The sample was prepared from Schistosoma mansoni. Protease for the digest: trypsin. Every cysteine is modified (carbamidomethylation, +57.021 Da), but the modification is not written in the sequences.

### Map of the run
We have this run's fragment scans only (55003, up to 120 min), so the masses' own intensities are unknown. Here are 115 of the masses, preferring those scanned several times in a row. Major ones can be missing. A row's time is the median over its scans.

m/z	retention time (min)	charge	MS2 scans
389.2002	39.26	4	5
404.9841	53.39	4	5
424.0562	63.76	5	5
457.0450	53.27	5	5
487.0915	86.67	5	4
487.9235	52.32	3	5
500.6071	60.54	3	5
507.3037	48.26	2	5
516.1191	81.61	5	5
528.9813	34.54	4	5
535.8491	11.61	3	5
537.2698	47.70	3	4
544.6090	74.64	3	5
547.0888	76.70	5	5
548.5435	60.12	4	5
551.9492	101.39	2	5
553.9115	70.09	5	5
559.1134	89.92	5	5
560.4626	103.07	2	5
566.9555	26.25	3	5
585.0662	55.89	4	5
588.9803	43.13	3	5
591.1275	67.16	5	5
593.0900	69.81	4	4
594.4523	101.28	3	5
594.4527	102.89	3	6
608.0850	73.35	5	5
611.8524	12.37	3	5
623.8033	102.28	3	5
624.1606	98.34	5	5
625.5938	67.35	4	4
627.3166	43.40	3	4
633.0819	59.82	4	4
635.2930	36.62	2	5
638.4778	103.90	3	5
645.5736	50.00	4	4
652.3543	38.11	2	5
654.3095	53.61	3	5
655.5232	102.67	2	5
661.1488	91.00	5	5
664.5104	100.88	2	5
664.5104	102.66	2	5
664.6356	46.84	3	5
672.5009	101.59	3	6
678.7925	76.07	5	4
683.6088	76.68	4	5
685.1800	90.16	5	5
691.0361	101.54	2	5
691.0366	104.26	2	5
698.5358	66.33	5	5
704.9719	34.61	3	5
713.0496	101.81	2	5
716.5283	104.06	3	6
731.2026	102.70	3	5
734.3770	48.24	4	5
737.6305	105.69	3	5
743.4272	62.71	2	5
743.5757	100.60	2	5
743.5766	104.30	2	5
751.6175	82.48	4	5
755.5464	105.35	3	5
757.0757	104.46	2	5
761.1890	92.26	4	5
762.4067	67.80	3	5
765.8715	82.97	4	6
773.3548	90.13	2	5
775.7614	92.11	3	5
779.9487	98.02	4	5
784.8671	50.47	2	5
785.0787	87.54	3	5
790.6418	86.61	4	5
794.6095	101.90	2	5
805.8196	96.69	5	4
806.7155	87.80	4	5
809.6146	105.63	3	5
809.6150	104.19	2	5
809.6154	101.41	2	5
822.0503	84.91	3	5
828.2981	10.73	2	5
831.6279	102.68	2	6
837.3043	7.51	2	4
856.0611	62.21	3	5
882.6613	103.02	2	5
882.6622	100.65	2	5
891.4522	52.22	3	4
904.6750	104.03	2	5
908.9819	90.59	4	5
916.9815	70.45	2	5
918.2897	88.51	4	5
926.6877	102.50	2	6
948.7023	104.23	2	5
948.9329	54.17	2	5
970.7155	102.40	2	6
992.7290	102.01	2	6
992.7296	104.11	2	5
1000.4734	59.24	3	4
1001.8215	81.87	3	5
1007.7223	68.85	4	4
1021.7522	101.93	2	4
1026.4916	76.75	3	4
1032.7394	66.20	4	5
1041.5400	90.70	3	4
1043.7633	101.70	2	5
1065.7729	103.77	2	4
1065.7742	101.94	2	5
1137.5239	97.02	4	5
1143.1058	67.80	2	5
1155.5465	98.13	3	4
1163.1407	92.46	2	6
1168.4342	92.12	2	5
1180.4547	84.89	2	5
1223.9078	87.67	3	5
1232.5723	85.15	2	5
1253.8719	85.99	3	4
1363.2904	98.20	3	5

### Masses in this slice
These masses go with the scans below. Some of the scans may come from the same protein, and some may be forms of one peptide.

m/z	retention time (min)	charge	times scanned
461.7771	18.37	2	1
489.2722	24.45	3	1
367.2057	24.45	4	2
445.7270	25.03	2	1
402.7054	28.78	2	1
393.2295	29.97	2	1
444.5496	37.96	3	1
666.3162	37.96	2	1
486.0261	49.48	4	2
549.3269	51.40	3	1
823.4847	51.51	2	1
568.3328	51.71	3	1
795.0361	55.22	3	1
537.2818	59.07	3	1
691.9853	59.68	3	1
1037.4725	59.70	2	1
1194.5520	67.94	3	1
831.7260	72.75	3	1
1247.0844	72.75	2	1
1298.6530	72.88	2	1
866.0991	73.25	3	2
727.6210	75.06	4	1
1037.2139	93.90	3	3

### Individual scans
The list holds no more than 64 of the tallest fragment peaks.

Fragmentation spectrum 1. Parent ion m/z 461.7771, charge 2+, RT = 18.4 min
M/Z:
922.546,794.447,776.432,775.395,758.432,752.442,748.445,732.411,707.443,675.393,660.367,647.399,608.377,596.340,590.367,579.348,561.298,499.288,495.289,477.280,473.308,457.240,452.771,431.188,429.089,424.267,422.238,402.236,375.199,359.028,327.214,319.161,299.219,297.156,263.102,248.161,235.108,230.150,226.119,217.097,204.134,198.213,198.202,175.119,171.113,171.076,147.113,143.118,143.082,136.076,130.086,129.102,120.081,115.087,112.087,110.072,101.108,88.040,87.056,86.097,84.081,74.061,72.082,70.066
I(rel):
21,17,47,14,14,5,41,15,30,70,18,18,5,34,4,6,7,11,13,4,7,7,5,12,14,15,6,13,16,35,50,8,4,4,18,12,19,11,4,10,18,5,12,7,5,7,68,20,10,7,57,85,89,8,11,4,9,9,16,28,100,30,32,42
Likeliest peptide: GIRPPPGTK, 99%
Assignments: 70.066 (immonium P), 74.061 (immonium T), 84.081 (immonium K-NH3), 86.097 (immonium L/I), 101.108 (immonium K), 112.087 (immonium R-NH3), 129.102 (y1-H2O), 130.086 (y1-NH3), 143.118 (a2), 147.113 (y1), 171.113 (b2), 230.150 (y2-H2O), 248.161 (y2), 299.219 (a3), 327.214 (b3), 402.236 (y4), 424.267 (b4), 452.771 (precursor-H2O^2), 499.288 (y5), 596.340 (y6), 647.399 (a7), 675.393 (b7), 752.442 (y7), 758.432 (b8-H2O), 922.546 (precursor)

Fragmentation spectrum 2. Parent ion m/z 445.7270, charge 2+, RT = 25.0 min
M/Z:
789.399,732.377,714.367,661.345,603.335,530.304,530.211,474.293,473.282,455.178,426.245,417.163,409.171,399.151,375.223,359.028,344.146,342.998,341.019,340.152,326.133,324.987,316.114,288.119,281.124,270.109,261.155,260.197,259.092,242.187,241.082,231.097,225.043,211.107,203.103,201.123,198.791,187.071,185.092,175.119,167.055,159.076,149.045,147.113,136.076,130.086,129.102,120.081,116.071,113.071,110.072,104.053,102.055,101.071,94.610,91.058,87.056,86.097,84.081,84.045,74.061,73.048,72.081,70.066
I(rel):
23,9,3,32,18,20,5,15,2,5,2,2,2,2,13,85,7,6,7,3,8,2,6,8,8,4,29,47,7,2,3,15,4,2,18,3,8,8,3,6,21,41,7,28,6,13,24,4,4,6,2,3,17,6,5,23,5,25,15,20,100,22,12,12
Likeliest peptide: TGEEVDIK, 99%
Assignments: 72.081 (immonium V), 74.061 (a1), 84.045 (immonium E-H2O), 84.081 (immonium K-NH3), 86.097 (immonium L/I), 102.055 (immonium E), 129.102 (y1-H2O), 130.086 (y1-NH3), 147.113 (y1), 159.076 (b2), 187.071 (internal-GE), 231.097 (internal-EE-CO), 241.082 (internal-EE-H2O), 242.187 (y2-H2O), 259.092 (internal-EE), 260.197 (y2), 270.109 (b3-H2O), 288.119 (b3), 316.114 (internal-GEE), 326.133 (internal-EVD-H2O), 344.146 (internal-EVD), 375.223 (y3), 399.151 (b4-H2O), 417.163 (b4), 474.293 (y4), 603.335 (y5), 714.367 (y6-H2O), 732.377 (y6), 789.399 (y7)

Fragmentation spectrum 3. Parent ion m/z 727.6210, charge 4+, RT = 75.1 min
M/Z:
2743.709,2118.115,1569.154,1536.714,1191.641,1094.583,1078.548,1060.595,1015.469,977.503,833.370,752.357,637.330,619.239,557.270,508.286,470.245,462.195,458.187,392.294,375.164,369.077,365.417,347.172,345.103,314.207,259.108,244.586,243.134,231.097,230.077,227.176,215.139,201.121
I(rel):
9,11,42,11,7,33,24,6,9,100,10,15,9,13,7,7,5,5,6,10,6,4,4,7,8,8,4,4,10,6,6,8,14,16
Likeliest peptide: LEESPGGYLSILLNDDLTPKDEAYVR, 90%
Assignments: 201.121 (internal-LS), 215.139 (a2), 227.176 (internal-IL), 230.077 (internal-ND), 243.134 (b2), 314.207 (internal-LSI), 345.103 (internal-NDD), 375.164 (internal-PGGY), 458.187 (internal-LNDD), 508.286 (y4), 637.330 (y5), 752.357 (y6), 833.370 (b8), 977.503 (y8), 1015.469 (b10-H2O), 1078.548 (y9), 1191.641 (y10)

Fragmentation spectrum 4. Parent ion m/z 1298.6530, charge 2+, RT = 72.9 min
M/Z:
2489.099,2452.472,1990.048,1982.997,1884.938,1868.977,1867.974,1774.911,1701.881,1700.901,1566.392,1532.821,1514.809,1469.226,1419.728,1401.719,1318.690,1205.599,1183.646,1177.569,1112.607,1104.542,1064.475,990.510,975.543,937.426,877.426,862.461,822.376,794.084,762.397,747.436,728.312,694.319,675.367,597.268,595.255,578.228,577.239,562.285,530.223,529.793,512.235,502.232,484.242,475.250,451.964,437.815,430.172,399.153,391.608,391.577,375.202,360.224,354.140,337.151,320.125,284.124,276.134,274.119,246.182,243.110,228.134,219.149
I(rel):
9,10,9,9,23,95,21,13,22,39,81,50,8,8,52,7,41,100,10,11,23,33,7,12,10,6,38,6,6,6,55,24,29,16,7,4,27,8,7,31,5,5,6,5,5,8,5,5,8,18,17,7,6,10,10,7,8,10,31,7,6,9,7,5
Likeliest peptide: GDFQFVQNQLTITNLDSLSDNVK, 99%
Assignments: 228.134 (internal-VQ), 243.110 (internal-QN), 246.182 (y2), 276.134 (internal-FQ), 320.125 (b3), 360.224 (y3), 375.202 (internal-QFV), 430.172 (b4-H2O), 475.250 (y4), 562.285 (y5), 577.239 (b5-H2O), 578.228 (b5-NH3), 595.255 (b5), 675.367 (y6), 694.319 (b6), 762.397 (y7), 822.376 (b7), 877.426 (y8), 990.510 (y9), 1064.475 (b9), 1104.542 (y10), 1177.569 (b10), 1205.599 (y11), 1318.690 (y12), 1401.719 (y13-H2O), 1419.728 (y13), 1514.809 (y14-H2O), 1532.821 (y14), 1701.881 (b15-H2O), 1774.911 (y16), 1884.938 (y17-H2O)

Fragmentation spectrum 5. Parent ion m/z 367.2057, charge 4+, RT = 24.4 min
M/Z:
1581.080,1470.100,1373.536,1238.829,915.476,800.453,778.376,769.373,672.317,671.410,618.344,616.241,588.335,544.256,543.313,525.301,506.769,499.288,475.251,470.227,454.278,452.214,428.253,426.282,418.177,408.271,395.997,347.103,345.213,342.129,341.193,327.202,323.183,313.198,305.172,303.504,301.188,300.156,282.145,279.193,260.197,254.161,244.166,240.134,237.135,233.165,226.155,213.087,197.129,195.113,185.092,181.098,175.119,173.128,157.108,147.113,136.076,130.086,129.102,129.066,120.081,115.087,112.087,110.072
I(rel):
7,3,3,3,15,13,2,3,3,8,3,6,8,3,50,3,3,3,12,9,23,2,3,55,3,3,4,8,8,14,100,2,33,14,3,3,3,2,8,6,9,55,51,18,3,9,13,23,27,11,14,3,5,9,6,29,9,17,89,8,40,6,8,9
Likeliest peptide: RPSIPDEKPTTPK, 99%
Assignments: 112.087 (immonium R-NH3), 129.102 (y1-H2O), 130.086 (y1-NH3), 147.113 (y1), 185.092 (internal-PS), 213.087 (internal-PD), 226.155 (y2-H2O), 237.135 (b2-NH3), 244.166 (y2), 254.161 (b2), 282.145 (internal-PTT-H2O), 300.156 (internal-PTT), 313.198 (a3), 323.183 (b3-H2O), 327.202 (y3-H2O), 341.193 (b3), 342.129 (internal-PDE), 345.213 (y3), 426.282 (a4), 428.253 (y4-H2O), 454.278 (b4), 470.227 (internal-PDEK), 506.769 (y9^2), 525.301 (y5-H2O), 543.313 (y5), 671.410 (y6), 778.376 (b7-NH3), 800.453 (y7), 915.476 (y8)

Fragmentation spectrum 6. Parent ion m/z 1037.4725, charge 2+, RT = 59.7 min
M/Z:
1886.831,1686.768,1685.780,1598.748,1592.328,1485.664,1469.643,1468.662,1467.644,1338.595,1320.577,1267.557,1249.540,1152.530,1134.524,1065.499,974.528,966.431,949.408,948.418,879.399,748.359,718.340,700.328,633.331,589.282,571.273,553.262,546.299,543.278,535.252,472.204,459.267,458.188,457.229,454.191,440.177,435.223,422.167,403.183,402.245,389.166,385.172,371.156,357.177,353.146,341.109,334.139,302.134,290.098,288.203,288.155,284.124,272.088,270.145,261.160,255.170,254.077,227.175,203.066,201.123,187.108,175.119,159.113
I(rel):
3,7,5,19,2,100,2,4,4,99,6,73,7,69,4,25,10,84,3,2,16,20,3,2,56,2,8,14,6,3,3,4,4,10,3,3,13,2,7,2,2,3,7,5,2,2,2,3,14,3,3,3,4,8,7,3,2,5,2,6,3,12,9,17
Likeliest peptide: SVDSSLFADSVSMDSSGNLR, 99%
Assignments: 159.113 (a2), 175.119 (y1), 187.108 (b2), 201.123 (internal-SL), 203.066 (internal-DS), 261.160 (internal-LF), 270.145 (internal-SSL-H2O), 272.088 (internal-DSS-H2O), 284.124 (b3-H2O), 288.155 (internal-SSL), 288.203 (y2), 290.098 (internal-DSS), 302.134 (b3), 334.139 (internal-FAD), 371.156 (b4-H2O), 389.166 (b4), 402.245 (y3), 403.183 (internal-DSSL), 435.223 (internal-SSLF), 458.188 (b5-H2O), 459.267 (y4), 546.299 (y5), 571.273 (b6-H2O), 589.282 (b6), 633.331 (y6), 718.340 (b7-H2O), 748.359 (y7), 879.399 (y8), 948.418 (y9-H2O), 949.408 (y9-NH3), 966.431 (y9), 1065.499 (y10), 1134.524 (y11-H2O), 1152.530 (y11), 1249.540 (y12-H2O), 1267.557 (y12), 1320.577 (y13-H2O), 1338.595 (y13), 1467.644 (y14-H2O), 1485.664 (y14), 1598.748 (y15), 1685.780 (y16)

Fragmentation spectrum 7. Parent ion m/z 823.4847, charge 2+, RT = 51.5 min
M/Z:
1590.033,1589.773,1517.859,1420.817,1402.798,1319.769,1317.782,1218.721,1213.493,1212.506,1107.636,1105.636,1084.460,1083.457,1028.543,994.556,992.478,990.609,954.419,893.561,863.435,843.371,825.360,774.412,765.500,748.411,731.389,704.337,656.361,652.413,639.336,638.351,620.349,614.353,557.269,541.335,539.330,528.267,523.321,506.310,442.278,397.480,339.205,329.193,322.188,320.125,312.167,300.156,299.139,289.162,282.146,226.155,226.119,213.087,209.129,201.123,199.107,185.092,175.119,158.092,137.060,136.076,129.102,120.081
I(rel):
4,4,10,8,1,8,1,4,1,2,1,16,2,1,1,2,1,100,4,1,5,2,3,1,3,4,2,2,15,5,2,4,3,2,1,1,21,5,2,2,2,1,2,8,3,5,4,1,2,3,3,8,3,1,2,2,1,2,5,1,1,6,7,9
Likeliest peptide: KPTTIDPQLIPIPGR, 99%
Assignments: 158.092 (y1-NH3), 175.119 (y1), 185.092 (internal-DP-CO), 199.107 (internal-PT), 209.129 (b2-NH3), 213.087 (internal-DP), 226.119 (internal-PQ), 226.155 (b2), 282.146 (internal-PTT-H2O), 300.156 (internal-PTT), 312.167 (y3-NH3), 329.193 (y3), 339.205 (internal-PQL), 442.278 (y4), 523.321 (b5-H2O), 528.267 (internal-PTTID), 539.330 (y5), 541.335 (b5), 638.351 (b6-H2O), 639.336 (b6-NH3), 652.413 (y6), 656.361 (b6), 765.500 (y7), 893.561 (y8), 990.609 (y9), 994.556 (b9), 1105.636 (y10), 1107.636 (b10), 1218.721 (y11), 1317.782 (b12), 1319.769 (y12), 1402.798 (y13-H2O), 1420.817 (y13), 1517.859 (y14)

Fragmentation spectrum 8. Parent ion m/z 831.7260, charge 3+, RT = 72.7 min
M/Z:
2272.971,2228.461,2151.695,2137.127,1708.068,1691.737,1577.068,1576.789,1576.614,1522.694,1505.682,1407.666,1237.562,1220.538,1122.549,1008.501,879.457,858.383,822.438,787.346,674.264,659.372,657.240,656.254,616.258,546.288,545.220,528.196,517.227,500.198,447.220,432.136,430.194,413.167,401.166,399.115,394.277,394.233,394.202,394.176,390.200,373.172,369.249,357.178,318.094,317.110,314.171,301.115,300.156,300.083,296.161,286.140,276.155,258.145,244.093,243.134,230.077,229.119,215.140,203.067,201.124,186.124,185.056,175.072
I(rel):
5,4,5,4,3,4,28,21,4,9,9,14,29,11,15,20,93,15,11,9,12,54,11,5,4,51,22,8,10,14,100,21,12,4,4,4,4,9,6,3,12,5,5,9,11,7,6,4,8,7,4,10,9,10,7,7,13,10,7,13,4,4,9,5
Likeliest peptide: DSDNIEIAIDGLDNEGYLVGNEK, 99%
Assignments: 175.072 (a2), 185.056 (b2-H2O), 201.124 (internal-ID-CO), 203.067 (b2), 215.140 (internal-IE-CO), 229.119 (internal-ID), 230.077 (internal-DN), 243.134 (internal-IE), 244.093 (internal-NE), 258.145 (y2-H2O), 276.155 (y2), 286.140 (internal-IDG), 296.161 (internal-EIA-H2O), 300.083 (b3-H2O), 300.156 (internal-AID), 301.115 (internal-NEG), 314.171 (internal-EIA), 317.110 (internal-SDN), 318.094 (b3), 357.178 (internal-NIE), 373.172 (y3-NH3), 390.200 (y3), 401.166 (internal-DGLD), 430.194 (y4-NH3), 432.136 (b4), 447.220 (y4), 517.227 (a5), 528.196 (b5-NH3), 545.220 (b5), 546.288 (y5), 656.254 (b6-H2O), 657.240 (b6-NH3), 659.372 (y6), 674.264 (b6), 787.346 (b7), 822.438 (y7), 858.383 (b8), 879.457 (y8), 1008.501 (y9), 1122.549 (y10), 1220.538 (y11-NH3), 1237.562 (y11), 1407.666 (y13), 1505.682 (y14-NH3), 1522.694 (y14)

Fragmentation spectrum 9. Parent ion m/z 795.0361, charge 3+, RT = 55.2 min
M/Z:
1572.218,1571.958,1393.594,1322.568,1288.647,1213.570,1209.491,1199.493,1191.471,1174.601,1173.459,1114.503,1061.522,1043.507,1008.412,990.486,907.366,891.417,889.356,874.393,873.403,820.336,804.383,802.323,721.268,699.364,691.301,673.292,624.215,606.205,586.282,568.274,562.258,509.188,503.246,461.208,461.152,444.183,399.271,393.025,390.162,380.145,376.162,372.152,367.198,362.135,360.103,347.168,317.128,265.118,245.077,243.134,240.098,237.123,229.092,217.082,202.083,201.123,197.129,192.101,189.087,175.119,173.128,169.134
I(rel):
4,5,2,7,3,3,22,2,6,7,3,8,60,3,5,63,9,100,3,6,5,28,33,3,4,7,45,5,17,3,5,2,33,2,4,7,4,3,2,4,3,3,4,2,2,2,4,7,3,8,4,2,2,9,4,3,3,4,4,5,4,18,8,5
Likeliest peptide: YTDEDPVSTSNIAVSLETNGDR, 99%
Assignments: 169.134 (internal-PV-CO), 173.128 (internal-SL-CO), 175.119 (y1), 189.087 (internal-ST), 197.129 (internal-PV), 201.123 (internal-SL), 202.083 (internal-SN), 217.082 (internal-TD), 237.123 (a2), 243.134 (internal-LE), 245.077 (internal-DE), 265.118 (b2), 347.168 (y3), 360.103 (internal-DED), 362.135 (b3-H2O), 380.145 (b3), 390.162 (internal-STSN), 444.183 (y4-NH3), 461.152 (internal-TDED), 461.208 (y4), 509.188 (b4), 562.258 (y5), 586.282 (internal-PVSTSN), 606.205 (b5-H2O), 624.215 (b5), 673.292 (y6-H2O), 691.301 (y6), 721.268 (b6), 802.323 (b7-H2O), 804.383 (y7), 820.336 (b7), 873.403 (y8-H2O), 874.393 (y8-NH3), 889.356 (b8-H2O), 891.417 (y8), 907.366 (b8), 990.486 (y9), 1008.412 (b9), 1043.507 (y10-H2O), 1061.522 (y10), 1174.601 (y11), 1191.471 (b11-H2O), 1209.491 (b11), 1288.647 (y12), 1322.568 (b12)

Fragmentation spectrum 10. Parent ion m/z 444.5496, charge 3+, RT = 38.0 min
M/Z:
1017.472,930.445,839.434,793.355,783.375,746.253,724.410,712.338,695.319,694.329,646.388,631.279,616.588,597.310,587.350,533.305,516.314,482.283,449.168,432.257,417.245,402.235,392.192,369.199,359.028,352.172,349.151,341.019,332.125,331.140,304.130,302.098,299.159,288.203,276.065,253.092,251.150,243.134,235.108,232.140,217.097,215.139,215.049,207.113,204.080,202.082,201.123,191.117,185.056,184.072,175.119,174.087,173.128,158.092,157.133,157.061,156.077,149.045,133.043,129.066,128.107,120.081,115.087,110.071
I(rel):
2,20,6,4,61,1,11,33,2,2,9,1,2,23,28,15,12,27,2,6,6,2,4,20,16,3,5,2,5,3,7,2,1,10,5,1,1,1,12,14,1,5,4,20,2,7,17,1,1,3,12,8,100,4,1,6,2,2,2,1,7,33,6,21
Likeliest peptide: SLNSFADDIHGR, 99%
Assignments: 110.071 (immonium H), 120.081 (immonium F), 158.092 (y1-NH3), 173.128 (a2), 174.087 (internal-NS-CO), 175.119 (y1), 184.072 (internal-NS-H2O), 201.123 (b2), 202.082 (internal-NS), 207.113 (internal-SF-CO), 217.097 (internal-SF-H2O), 232.140 (y2), 235.108 (internal-SF), 251.150 (internal-IH), 299.159 (y5^2), 302.098 (internal-ADD), 331.140 (internal-NSF-H2O), 349.151 (internal-NSF), 352.172 (y3-NH3), 369.199 (y3), 392.192 (y7^2), 449.168 (internal-FADD), 482.283 (y4), 597.310 (y5), 694.329 (y6-H2O), 712.338 (y6), 783.375 (y7), 930.445 (y8), 1017.472 (y9)
Further peaks fit a co-eluting peptide: ACDFDHAVELR [z=3] - 288.203 (y2), 417.245 (y3), 516.314 (y4), 587.350 (y5), 724.410 (y6), 746.253 (b6), 839.434 (y7)

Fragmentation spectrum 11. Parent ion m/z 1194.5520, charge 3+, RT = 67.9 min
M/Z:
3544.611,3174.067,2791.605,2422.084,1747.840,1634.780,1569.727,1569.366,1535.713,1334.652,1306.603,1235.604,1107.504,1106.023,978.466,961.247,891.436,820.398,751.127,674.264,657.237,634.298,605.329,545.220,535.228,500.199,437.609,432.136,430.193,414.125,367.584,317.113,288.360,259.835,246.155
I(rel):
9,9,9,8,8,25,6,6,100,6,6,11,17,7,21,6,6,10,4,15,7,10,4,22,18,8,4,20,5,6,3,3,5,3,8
Against scan 8, this peptide measures about 1088.48 Da heavier. Recurring here: scan 8's b4, b5 and b6. Moved by the same mass: that scan's y4 to 1535.713 (y14 here), y5 to 1634.780 (y15 here).
Likeliest peptide: DSDNIEIAIDGLDNEGYLVGNEKESASVVCEAR, 90%
Assignments: 246.155 (y2), 414.125 (b4-H2O), 430.193 (internal-SDNI), 432.136 (b4), 535.228 (y4), 545.220 (b5), 634.298 (y5), 657.237 (b6-NH3), 674.264 (b6), 820.398 (y7), 891.436 (y8), 978.466 (y9), 1106.023 (y20^2), 1107.504 (y10), 1235.604 (y11), 1535.713 (y14), 1634.780 (y15)

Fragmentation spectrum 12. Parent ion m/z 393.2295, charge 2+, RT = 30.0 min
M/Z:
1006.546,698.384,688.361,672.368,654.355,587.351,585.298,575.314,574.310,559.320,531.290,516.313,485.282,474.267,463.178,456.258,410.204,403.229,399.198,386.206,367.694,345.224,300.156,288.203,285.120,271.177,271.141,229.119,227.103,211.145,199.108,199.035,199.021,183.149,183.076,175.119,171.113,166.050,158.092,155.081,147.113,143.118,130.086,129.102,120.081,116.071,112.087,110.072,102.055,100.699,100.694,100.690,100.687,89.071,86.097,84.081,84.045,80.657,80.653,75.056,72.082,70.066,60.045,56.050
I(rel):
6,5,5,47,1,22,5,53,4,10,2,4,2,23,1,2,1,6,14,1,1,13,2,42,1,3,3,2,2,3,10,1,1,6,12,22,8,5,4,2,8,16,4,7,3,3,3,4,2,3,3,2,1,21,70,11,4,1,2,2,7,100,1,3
Likeliest peptide: LPTEGLR, 99%
Assignments: 70.066 (immonium P), 84.045 (immonium E-H2O), 86.097 (immonium L/I), 102.055 (immonium E), 112.087 (immonium R-NH3), 143.118 (internal-GL-CO), 158.092 (y1-NH3), 171.113 (internal-GL), 175.119 (y1), 183.149 (a2), 199.108 (internal-PT), 211.145 (b2), 271.177 (y2-NH3), 288.203 (y2), 300.156 (internal-EGL), 345.224 (y3), 456.258 (y4-H2O), 474.267 (y4), 575.314 (y5), 654.355 (y6-H2O), 672.368 (y6)

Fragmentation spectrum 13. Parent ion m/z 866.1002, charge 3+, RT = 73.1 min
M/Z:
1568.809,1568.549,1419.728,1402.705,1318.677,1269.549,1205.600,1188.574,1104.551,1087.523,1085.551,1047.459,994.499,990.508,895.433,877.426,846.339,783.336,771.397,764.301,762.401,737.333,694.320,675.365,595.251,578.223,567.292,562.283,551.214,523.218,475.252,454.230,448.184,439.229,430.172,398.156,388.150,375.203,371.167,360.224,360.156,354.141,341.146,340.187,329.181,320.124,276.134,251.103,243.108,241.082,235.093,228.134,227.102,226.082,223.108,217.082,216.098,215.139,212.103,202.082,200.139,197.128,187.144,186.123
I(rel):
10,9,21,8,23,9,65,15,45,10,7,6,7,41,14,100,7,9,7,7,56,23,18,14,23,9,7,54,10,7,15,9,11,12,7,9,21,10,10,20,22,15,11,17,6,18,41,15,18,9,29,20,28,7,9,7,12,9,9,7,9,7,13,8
Same neutral mass as scan 4, in a different charge state and at about the same time. The peaks in common include scan 4's y6, y7, y8, y9, y10, y11, y12 and y13.
Likeliest peptide: GDFQFVQNQLTITNLDSLSDNVK, 99%
Assignments: 187.144 (internal-LT-CO), 197.128 (internal-LT-H2O), 200.139 (internal-VQ-CO), 215.139 (internal-LT), 216.098 (internal-TN), 228.134 (internal-VQ), 243.108 (internal-QN), 276.134 (internal-FQ), 320.124 (b3), 329.181 (y6-H2O^2), 360.224 (y3), 371.167 (internal-QNQ), 375.203 (internal-QFV), 430.172 (b4-H2O), 448.184 (b4), 475.252 (y4), 562.283 (y5), 578.223 (b5-NH3), 595.251 (b5), 675.365 (y6), 694.320 (b6), 762.401 (y7), 877.426 (y8), 990.508 (y9), 1047.459 (b9-NH3), 1087.523 (y10-NH3), 1104.551 (y10), 1188.574 (y11-NH3), 1205.600 (y11), 1318.677 (y12), 1402.705 (y13-NH3), 1419.728 (y13)

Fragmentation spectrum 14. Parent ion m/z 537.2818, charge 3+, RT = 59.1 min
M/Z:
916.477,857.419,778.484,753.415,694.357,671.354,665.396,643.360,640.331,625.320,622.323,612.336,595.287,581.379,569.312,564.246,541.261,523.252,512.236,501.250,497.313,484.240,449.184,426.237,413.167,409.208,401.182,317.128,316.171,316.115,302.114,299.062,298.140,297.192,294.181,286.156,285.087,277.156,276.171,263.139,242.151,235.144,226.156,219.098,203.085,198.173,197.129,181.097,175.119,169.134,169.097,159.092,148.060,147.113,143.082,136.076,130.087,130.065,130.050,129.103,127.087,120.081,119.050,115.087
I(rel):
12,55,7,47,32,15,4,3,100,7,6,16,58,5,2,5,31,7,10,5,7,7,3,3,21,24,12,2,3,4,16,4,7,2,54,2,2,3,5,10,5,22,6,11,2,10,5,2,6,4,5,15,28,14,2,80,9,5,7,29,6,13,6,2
Likeliest peptide: KPAEDVIYVWDFK, 99%
Assignments: 120.081 (immonium F), 129.103 (y1-H2O), 130.087 (y1-NH3), 136.076 (immonium Y), 147.113 (y1), 159.092 (immonium W), 169.097 (internal-PA), 226.156 (b2), 235.144 (internal-YV-CO), 263.139 (internal-YV), 276.171 (y2-H2O), 277.156 (y2-NH3), 286.156 (internal-VW), 294.181 (y2), 297.192 (b3), 298.140 (internal-PAE), 302.114 (internal-WD), 316.115 (internal-AED), 401.182 (internal-VWD), 409.208 (y3), 413.167 (internal-PAED), 426.237 (b4), 449.184 (internal-WDF), 512.236 (internal-PAEDV), 523.252 (b5-H2O), 541.261 (b5), 564.246 (internal-YVWD), 595.287 (y4), 612.336 (a6), 622.323 (b6-H2O), 625.320 (internal-PAEDVI), 640.331 (b6), 694.357 (y5), 753.415 (b7), 857.419 (y6), 916.477 (b8)

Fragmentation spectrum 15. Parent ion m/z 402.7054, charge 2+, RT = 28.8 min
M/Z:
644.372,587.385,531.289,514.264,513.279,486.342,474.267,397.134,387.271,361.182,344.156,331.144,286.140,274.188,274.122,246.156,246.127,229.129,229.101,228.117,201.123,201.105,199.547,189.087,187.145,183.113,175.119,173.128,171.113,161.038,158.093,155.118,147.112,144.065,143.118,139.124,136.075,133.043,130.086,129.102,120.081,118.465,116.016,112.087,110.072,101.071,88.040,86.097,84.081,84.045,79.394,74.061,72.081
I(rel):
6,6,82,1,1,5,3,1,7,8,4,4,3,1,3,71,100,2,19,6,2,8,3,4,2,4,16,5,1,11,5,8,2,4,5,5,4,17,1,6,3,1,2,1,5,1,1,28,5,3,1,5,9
Likeliest peptide: CIGIDAR, 99%
Assignments: 86.097 (immonium L/I), 88.040 (immonium D), 112.087 (immonium R-NH3), 133.043 (a1), 143.118 (internal-IG-CO), 158.093 (y1-NH3), 171.113 (internal-IG), 175.119 (y1), 229.129 (y2-NH3), 246.127 (a2), 246.156 (y2), 274.122 (b2), 286.140 (internal-GID), 331.144 (b3), 344.156 (y3-NH3), 361.182 (y3), 474.267 (y4), 513.279 (y5-H2O), 514.264 (y5-NH3), 531.289 (y5), 644.372 (y6)

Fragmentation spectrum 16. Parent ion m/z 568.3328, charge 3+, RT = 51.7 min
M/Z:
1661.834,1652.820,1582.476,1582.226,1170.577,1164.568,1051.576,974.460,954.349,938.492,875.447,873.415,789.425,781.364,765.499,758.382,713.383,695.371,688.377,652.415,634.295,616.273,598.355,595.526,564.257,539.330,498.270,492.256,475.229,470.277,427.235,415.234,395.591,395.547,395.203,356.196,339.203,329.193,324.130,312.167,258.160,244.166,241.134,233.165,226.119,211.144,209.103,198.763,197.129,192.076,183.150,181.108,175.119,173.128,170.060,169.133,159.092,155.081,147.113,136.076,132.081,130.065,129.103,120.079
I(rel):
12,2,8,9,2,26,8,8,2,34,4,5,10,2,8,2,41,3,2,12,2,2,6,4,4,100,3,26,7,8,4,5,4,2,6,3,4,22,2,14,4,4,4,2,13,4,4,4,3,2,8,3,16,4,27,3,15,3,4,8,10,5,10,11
Likeliest peptide: no reliable match

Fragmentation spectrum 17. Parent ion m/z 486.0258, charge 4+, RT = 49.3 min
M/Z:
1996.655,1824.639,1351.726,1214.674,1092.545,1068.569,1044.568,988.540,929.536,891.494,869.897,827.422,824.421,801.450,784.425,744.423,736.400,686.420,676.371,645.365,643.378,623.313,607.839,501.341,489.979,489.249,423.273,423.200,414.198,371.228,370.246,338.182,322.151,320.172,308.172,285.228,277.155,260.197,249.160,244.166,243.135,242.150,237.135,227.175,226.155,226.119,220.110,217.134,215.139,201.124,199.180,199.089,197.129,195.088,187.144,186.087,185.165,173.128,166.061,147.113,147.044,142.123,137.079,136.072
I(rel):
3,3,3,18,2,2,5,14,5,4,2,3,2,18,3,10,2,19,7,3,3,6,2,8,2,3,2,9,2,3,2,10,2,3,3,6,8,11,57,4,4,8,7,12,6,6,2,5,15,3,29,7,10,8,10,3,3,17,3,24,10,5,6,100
Likeliest peptide: YLITVHGLDKDGQLQIK, 99%
Assignments: 147.113 (y1), 249.160 (a2), 260.197 (y2), 277.155 (b2), 308.172 (internal-HGL), 320.172 (internal-TVH-H2O), 338.182 (internal-TVH), 370.246 (y3-H2O), 371.228 (y3-NH3), 414.198 (internal-DGQL), 423.200 (internal-HGLD), 501.341 (y4), 607.839 (y11^2), 676.371 (y12^2), 686.420 (y6), 801.450 (y7), 929.536 (y8), 1044.568 (y9), 1214.674 (y11), 1351.726 (y12)
Further peaks fit a co-eluting peptide: ILEIPFTSSPKPK [z=3] - 227.175 (b2), 244.166 (y2), 643.378 (y6), 744.423 (y7), 891.494 (y8), 988.540 (b9)

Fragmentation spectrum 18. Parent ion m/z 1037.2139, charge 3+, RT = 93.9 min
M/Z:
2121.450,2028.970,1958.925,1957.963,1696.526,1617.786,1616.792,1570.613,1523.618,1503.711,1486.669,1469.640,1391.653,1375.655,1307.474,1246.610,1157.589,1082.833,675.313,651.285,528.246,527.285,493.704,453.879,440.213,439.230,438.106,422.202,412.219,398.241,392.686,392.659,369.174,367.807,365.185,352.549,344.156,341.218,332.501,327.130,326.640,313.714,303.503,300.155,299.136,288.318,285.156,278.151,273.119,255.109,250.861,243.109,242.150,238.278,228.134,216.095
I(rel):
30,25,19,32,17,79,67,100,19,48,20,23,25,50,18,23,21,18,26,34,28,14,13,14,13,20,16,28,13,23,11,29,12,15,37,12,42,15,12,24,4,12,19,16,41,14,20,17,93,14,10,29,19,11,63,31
Likeliest peptide: TNGALINLGILADQVIQESNKLEFYSMK, 90%
Assignments: 216.095 (b2), 242.150 (internal-GAL), 243.109 (internal-NGA), 255.109 (b3-H2O), 273.119 (b3), 278.151 (y2), 285.156 (internal-NLG), 300.155 (internal-LAD), 327.130 (b4-NH3), 341.218 (internal-LIN), 344.156 (b4), 365.185 (y3), 398.241 (internal-INLG), 439.230 (b5-H2O), 440.213 (b5-NH3), 528.246 (y4), 675.313 (y5), 1246.610 (y10), 1375.655 (y11), 1486.669 (y12-NH3), 1503.711 (y12), 1616.792 (y13), 1617.786 (y13 iso1), 1958.925 (y16)

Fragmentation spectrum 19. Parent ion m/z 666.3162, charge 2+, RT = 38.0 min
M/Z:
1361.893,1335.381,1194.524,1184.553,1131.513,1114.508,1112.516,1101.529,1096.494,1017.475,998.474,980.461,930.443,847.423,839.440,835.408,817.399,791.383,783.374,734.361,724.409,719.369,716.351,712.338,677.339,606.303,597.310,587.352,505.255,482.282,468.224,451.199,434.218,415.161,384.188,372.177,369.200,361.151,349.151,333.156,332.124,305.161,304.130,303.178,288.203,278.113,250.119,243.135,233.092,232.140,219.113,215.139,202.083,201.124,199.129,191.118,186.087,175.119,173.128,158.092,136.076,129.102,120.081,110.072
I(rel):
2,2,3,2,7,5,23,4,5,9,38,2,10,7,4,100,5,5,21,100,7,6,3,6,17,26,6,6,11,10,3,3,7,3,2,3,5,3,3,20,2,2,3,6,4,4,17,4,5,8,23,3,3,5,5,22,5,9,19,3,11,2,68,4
Same neutral mass as scan 10, at another charge and at about the same time. The peaks in common include that scan's y2, y3, y4, y5, y6, y7, y8 and y9.
Likeliest peptide: SLNSFADDIHGR, 90%
Assignments: 110.072 (immonium H), 120.081 (immonium F), 158.092 (y1-NH3), 173.128 (a2), 175.119 (y1), 201.124 (b2), 232.140 (y2), 349.151 (internal-NSF), 369.200 (y3), 384.188 (b4-H2O), 482.282 (y4), 597.310 (y5), 712.338 (y6), 783.374 (y7), 930.443 (y8), 1017.475 (y9), 1131.513 (y10)
Further peaks fit a co-eluting peptide: FANYTGATAMAGR [z=2] - 219.113 (b2), 303.178 (y3), 333.156 (b3), 434.218 (y4), 505.255 (y5), 606.303 (y6), 677.339 (y7), 734.361 (y8), 835.408 (y9), 998.474 (y10), 1112.516 (y11)

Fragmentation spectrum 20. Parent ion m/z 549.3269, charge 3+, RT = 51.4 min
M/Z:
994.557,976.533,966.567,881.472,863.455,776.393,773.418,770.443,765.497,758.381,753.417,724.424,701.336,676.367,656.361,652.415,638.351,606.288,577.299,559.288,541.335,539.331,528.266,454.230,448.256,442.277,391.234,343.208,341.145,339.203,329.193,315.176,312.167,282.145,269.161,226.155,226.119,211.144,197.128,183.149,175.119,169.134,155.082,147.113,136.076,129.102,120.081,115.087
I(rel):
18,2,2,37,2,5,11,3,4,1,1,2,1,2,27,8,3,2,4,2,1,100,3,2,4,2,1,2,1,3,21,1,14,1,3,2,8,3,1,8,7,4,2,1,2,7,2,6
The same neutral mass as scan 7, at another charge and at about the same time. Recurring here: scan 7's b6, b9, y1, y3, y4, y5, y6 and y7.
Likeliest peptide: KPTTIDPQLIPIPGR, 99%
Assignments: 155.082 (internal-PG), 175.119 (y1), 183.149 (internal-IP-CO), 211.144 (internal-IP), 226.119 (internal-PQ), 226.155 (b2), 312.167 (y3-NH3), 329.193 (y3), 339.203 (internal-PQL), 341.145 (internal-DPQ), 442.277 (y4), 454.230 (internal-IDPQ), 528.266 (internal-PTTID), 539.331 (y5), 541.335 (b5), 638.351 (b6-H2O), 652.415 (y6), 656.361 (b6), 753.417 (b7), 765.497 (y7), 863.455 (b8-H2O), 881.472 (b8), 966.567 (a9), 994.557 (b9)

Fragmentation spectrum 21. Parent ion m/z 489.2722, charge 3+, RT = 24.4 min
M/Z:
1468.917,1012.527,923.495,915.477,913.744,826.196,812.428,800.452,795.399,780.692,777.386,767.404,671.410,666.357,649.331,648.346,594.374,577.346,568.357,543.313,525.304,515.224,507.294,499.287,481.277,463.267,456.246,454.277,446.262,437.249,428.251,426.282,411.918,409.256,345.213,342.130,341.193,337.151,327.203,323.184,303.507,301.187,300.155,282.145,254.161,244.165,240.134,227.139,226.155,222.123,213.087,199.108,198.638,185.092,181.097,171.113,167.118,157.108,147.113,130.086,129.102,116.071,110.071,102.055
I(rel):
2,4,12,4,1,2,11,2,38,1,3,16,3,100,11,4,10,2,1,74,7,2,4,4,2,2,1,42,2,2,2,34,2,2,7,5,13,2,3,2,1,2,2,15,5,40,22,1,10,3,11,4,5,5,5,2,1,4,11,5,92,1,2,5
The same neutral mass as scan 5, at another charge and at about the same time. Shared peaks include that scan's b4, y1, y2, y3, y5, y6, y7 and y8.
Likeliest peptide: RPSIPDEKPTTPK, 99%
Assignments: 102.055 (immonium E), 129.102 (y1-H2O), 130.086 (y1-NH3), 147.113 (y1), 171.113 (internal-PT-CO), 181.097 (internal-PT-H2O), 185.092 (internal-PS), 199.108 (internal-PT), 213.087 (internal-PD), 226.155 (y2-H2O), 227.139 (y2-NH3), 244.165 (y2), 254.161 (b2), 282.145 (internal-PTT-H2O), 300.155 (internal-PTT), 323.184 (b3-H2O), 327.203 (y3-H2O), 341.193 (b3), 342.130 (internal-PDE), 345.213 (y3), 426.282 (a4), 428.251 (y4-H2O), 437.249 (b4-NH3), 446.262 (y4), 454.277 (b4), 456.246 (internal-EKPT), 525.304 (y5-H2O), 543.313 (y5), 648.346 (b6-H2O), 649.331 (b6-NH3), 666.357 (b6), 671.410 (y6), 767.404 (a7), 777.386 (b7-H2O), 795.399 (b7), 800.452 (y7), 915.477 (y8), 923.495 (b8), 1012.527 (y9)

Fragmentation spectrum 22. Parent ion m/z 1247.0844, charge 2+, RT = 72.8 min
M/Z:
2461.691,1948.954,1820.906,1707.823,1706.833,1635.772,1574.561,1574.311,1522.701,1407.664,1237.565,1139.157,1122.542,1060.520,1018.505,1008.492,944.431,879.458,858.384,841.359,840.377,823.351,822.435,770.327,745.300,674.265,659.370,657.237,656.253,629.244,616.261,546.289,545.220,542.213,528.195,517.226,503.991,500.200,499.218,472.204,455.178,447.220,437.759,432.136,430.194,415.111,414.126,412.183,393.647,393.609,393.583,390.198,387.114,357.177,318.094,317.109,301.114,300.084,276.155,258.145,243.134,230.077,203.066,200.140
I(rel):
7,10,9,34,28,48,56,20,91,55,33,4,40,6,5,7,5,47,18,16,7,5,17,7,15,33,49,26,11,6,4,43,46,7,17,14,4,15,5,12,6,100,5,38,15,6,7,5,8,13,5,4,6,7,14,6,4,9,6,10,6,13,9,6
Same neutral mass as scan 8, in a different charge state and at about the same time. The peaks in common include that scan's y6, y7, y8, y9, y10, y11, y13 and y14.
Likeliest peptide: DSDNIEIAIDGLDNEGYLVGNEK, 99%
Assignments: 203.066 (b2), 230.077 (internal-DN), 243.134 (internal-IE), 258.145 (y2-H2O), 276.155 (y2), 300.084 (b3-H2O), 301.114 (internal-NEG), 317.109 (internal-SDN), 318.094 (b3), 357.177 (internal-NIE), 390.198 (y3), 414.126 (b4-H2O), 415.111 (b4-NH3), 430.194 (y4-NH3), 432.136 (b4), 447.220 (y4), 472.204 (internal-DNIE), 517.226 (a5), 528.195 (b5-NH3), 545.220 (b5), 546.289 (y5), 656.253 (b6-H2O), 657.237 (b6-NH3), 659.370 (y6), 674.265 (b6), 770.327 (b7-NH3), 822.435 (y7), 840.377 (b8-H2O), 841.359 (b8-NH3), 858.384 (b8), 879.458 (y8), 1008.492 (y9), 1122.542 (y10), 1237.565 (y11), 1407.664 (y13), 1522.701 (y14), 1635.772 (y15), 1706.833 (y16), 1707.823 (y16 iso1), 1948.954 (y18)

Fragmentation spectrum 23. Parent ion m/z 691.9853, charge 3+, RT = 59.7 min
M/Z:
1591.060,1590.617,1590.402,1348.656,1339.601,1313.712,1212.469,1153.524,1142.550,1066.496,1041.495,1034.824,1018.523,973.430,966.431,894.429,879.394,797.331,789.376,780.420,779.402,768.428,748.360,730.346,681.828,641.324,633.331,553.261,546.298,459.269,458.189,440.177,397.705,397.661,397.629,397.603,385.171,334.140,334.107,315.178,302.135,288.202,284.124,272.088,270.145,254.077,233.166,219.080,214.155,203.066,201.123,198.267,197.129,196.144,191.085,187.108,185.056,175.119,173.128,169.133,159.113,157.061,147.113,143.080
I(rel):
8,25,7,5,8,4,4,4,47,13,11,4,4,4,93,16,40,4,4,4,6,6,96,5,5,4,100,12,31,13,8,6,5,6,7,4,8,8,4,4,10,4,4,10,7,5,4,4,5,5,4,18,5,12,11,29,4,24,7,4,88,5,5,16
Same neutral mass as scan 6, in a different charge state and at about the same time. The peaks in common include scan 6's y1, y2, y4, y5, y6, y7, y8 and y9.
Likeliest peptide: SVDSSLFADSVSMDSSGNLR, 99%
Assignments: 159.113 (a2), 173.128 (internal-SL-CO), 175.119 (y1), 185.056 (internal-DS-H2O), 187.108 (b2), 191.085 (internal-SM-CO), 201.123 (internal-SL), 203.066 (internal-DS), 219.080 (internal-SM), 284.124 (b3-H2O), 288.202 (y2), 302.135 (b3), 334.107 (internal-SMD), 334.140 (internal-FAD), 458.189 (b5-H2O), 459.269 (y4), 546.298 (y5), 633.331 (y6), 730.346 (y7-H2O), 748.360 (y7), 789.376 (b8-H2O), 879.394 (y8), 966.431 (y9)

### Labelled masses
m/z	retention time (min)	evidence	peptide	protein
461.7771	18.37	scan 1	GIRPPPGTK	Basement membrane-specific heparan sulfate proteoglycan core protein (A0A5K4F322)
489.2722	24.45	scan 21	RPSIPDEKPTTPK	Basement membrane-specific heparan sulfate proteoglycan core protein (A0A5K4F322)
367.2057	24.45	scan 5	RPSIPDEKPTTPK	Basement membrane-specific heparan sulfate proteoglycan core protein (A0A5K4F322)
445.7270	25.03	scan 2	TGEEVDIK	Basement membrane-specific heparan sulfate proteoglycan core protein (A0A5K4F322)
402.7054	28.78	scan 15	CIGIDAR	Basement membrane-specific heparan sulfate proteoglycan core protein (A0A5K4F322)
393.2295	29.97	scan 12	LPTEGLR	Basement membrane-specific heparan sulfate proteoglycan core protein (A0A5K4F322)
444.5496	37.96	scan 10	SLNSFADDIHGR	Basement membrane-specific heparan sulfate proteoglycan core protein (A0A5K4F322)
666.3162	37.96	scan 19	SLNSFADDIHGR	Basement membrane-specific heparan sulfate proteoglycan core protein (A0A5K4F322)
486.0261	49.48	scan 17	YLITVHGLDKDGQLQIK	Basement membrane-specific heparan sulfate proteoglycan core protein (A0A5K4F322)
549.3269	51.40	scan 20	KPTTIDPQLIPIPGR	Basement membrane-specific heparan sulfate proteoglycan core protein (A0A5K4F322)
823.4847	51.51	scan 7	KPTTIDPQLIPIPGR	Basement membrane-specific heparan sulfate proteoglycan core protein (A0A5K4F322)
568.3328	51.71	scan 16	unassigned	-
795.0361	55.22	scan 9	YTDEDPVSTSNIAVSLETNGDR	Basement membrane-specific heparan sulfate proteoglycan core protein (A0A5K4F322)
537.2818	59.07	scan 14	KPAEDVIYVWDFK	Basement membrane-specific heparan sulfate proteoglycan core protein (A0A5K4F322)
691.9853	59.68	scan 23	SVDSSLFADSVSMDSSGNLR	Basement membrane-specific heparan sulfate proteoglycan core protein (A0A5K4F322)
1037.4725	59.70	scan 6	SVDSSLFADSVSMDSSGNLR	Basement membrane-specific heparan sulfate proteoglycan core protein (A0A5K4F322)
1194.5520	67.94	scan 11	DSDNIEIAIDGLDNEGYLVGNEKESASVVCEAR	Basement membrane-specific heparan sulfate proteoglycan core protein (A0A5K4F322)
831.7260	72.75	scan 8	DSDNIEIAIDGLDNEGYLVGNEK	Basement membrane-specific heparan sulfate proteoglycan core protein (A0A5K4F322)
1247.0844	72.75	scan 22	DSDNIEIAIDGLDNEGYLVGNEK	Basement membrane-specific heparan sulfate proteoglycan core protein (A0A5K4F322)
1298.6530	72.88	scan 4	GDFQFVQNQLTITNLDSLSDNVK	Basement membrane-specific heparan sulfate proteoglycan core protein (A0A5K4F322)
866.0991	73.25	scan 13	GDFQFVQNQLTITNLDSLSDNVK	Basement membrane-specific heparan sulfate proteoglycan core protein (A0A5K4F322)
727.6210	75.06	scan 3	LEESPGGYLSILLNDDLTPKDEAYVR	Basement membrane-specific heparan sulfate proteoglycan core protein (A0A5K4F322)
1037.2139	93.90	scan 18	TNGALINLGILADQVIQESNKLEFYSMK	Basement membrane-specific heparan sulfate proteoglycan core protein (A0A5K4F322)

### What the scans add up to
- Scans 1, 2, 3, 4, 5, 6, 7, 8, 9, 10, 11, 12, 13, 14, 15, 17, 18, 19, 20, 21, 22 and 23: 16 peptides of Basement membrane-specific heparan sulfate proteoglycan core protein (A0A5K4F322). These scans cover residues 4225-4246, 4251-4259, 4300-4347, 4355-4361, 4379-4398, 4423-4435, 4456-4463, 4515-4554, 4614-4620, 4658-4683, 4719-4735, 4753-4765 and 4774-4796 of its 6807 residues.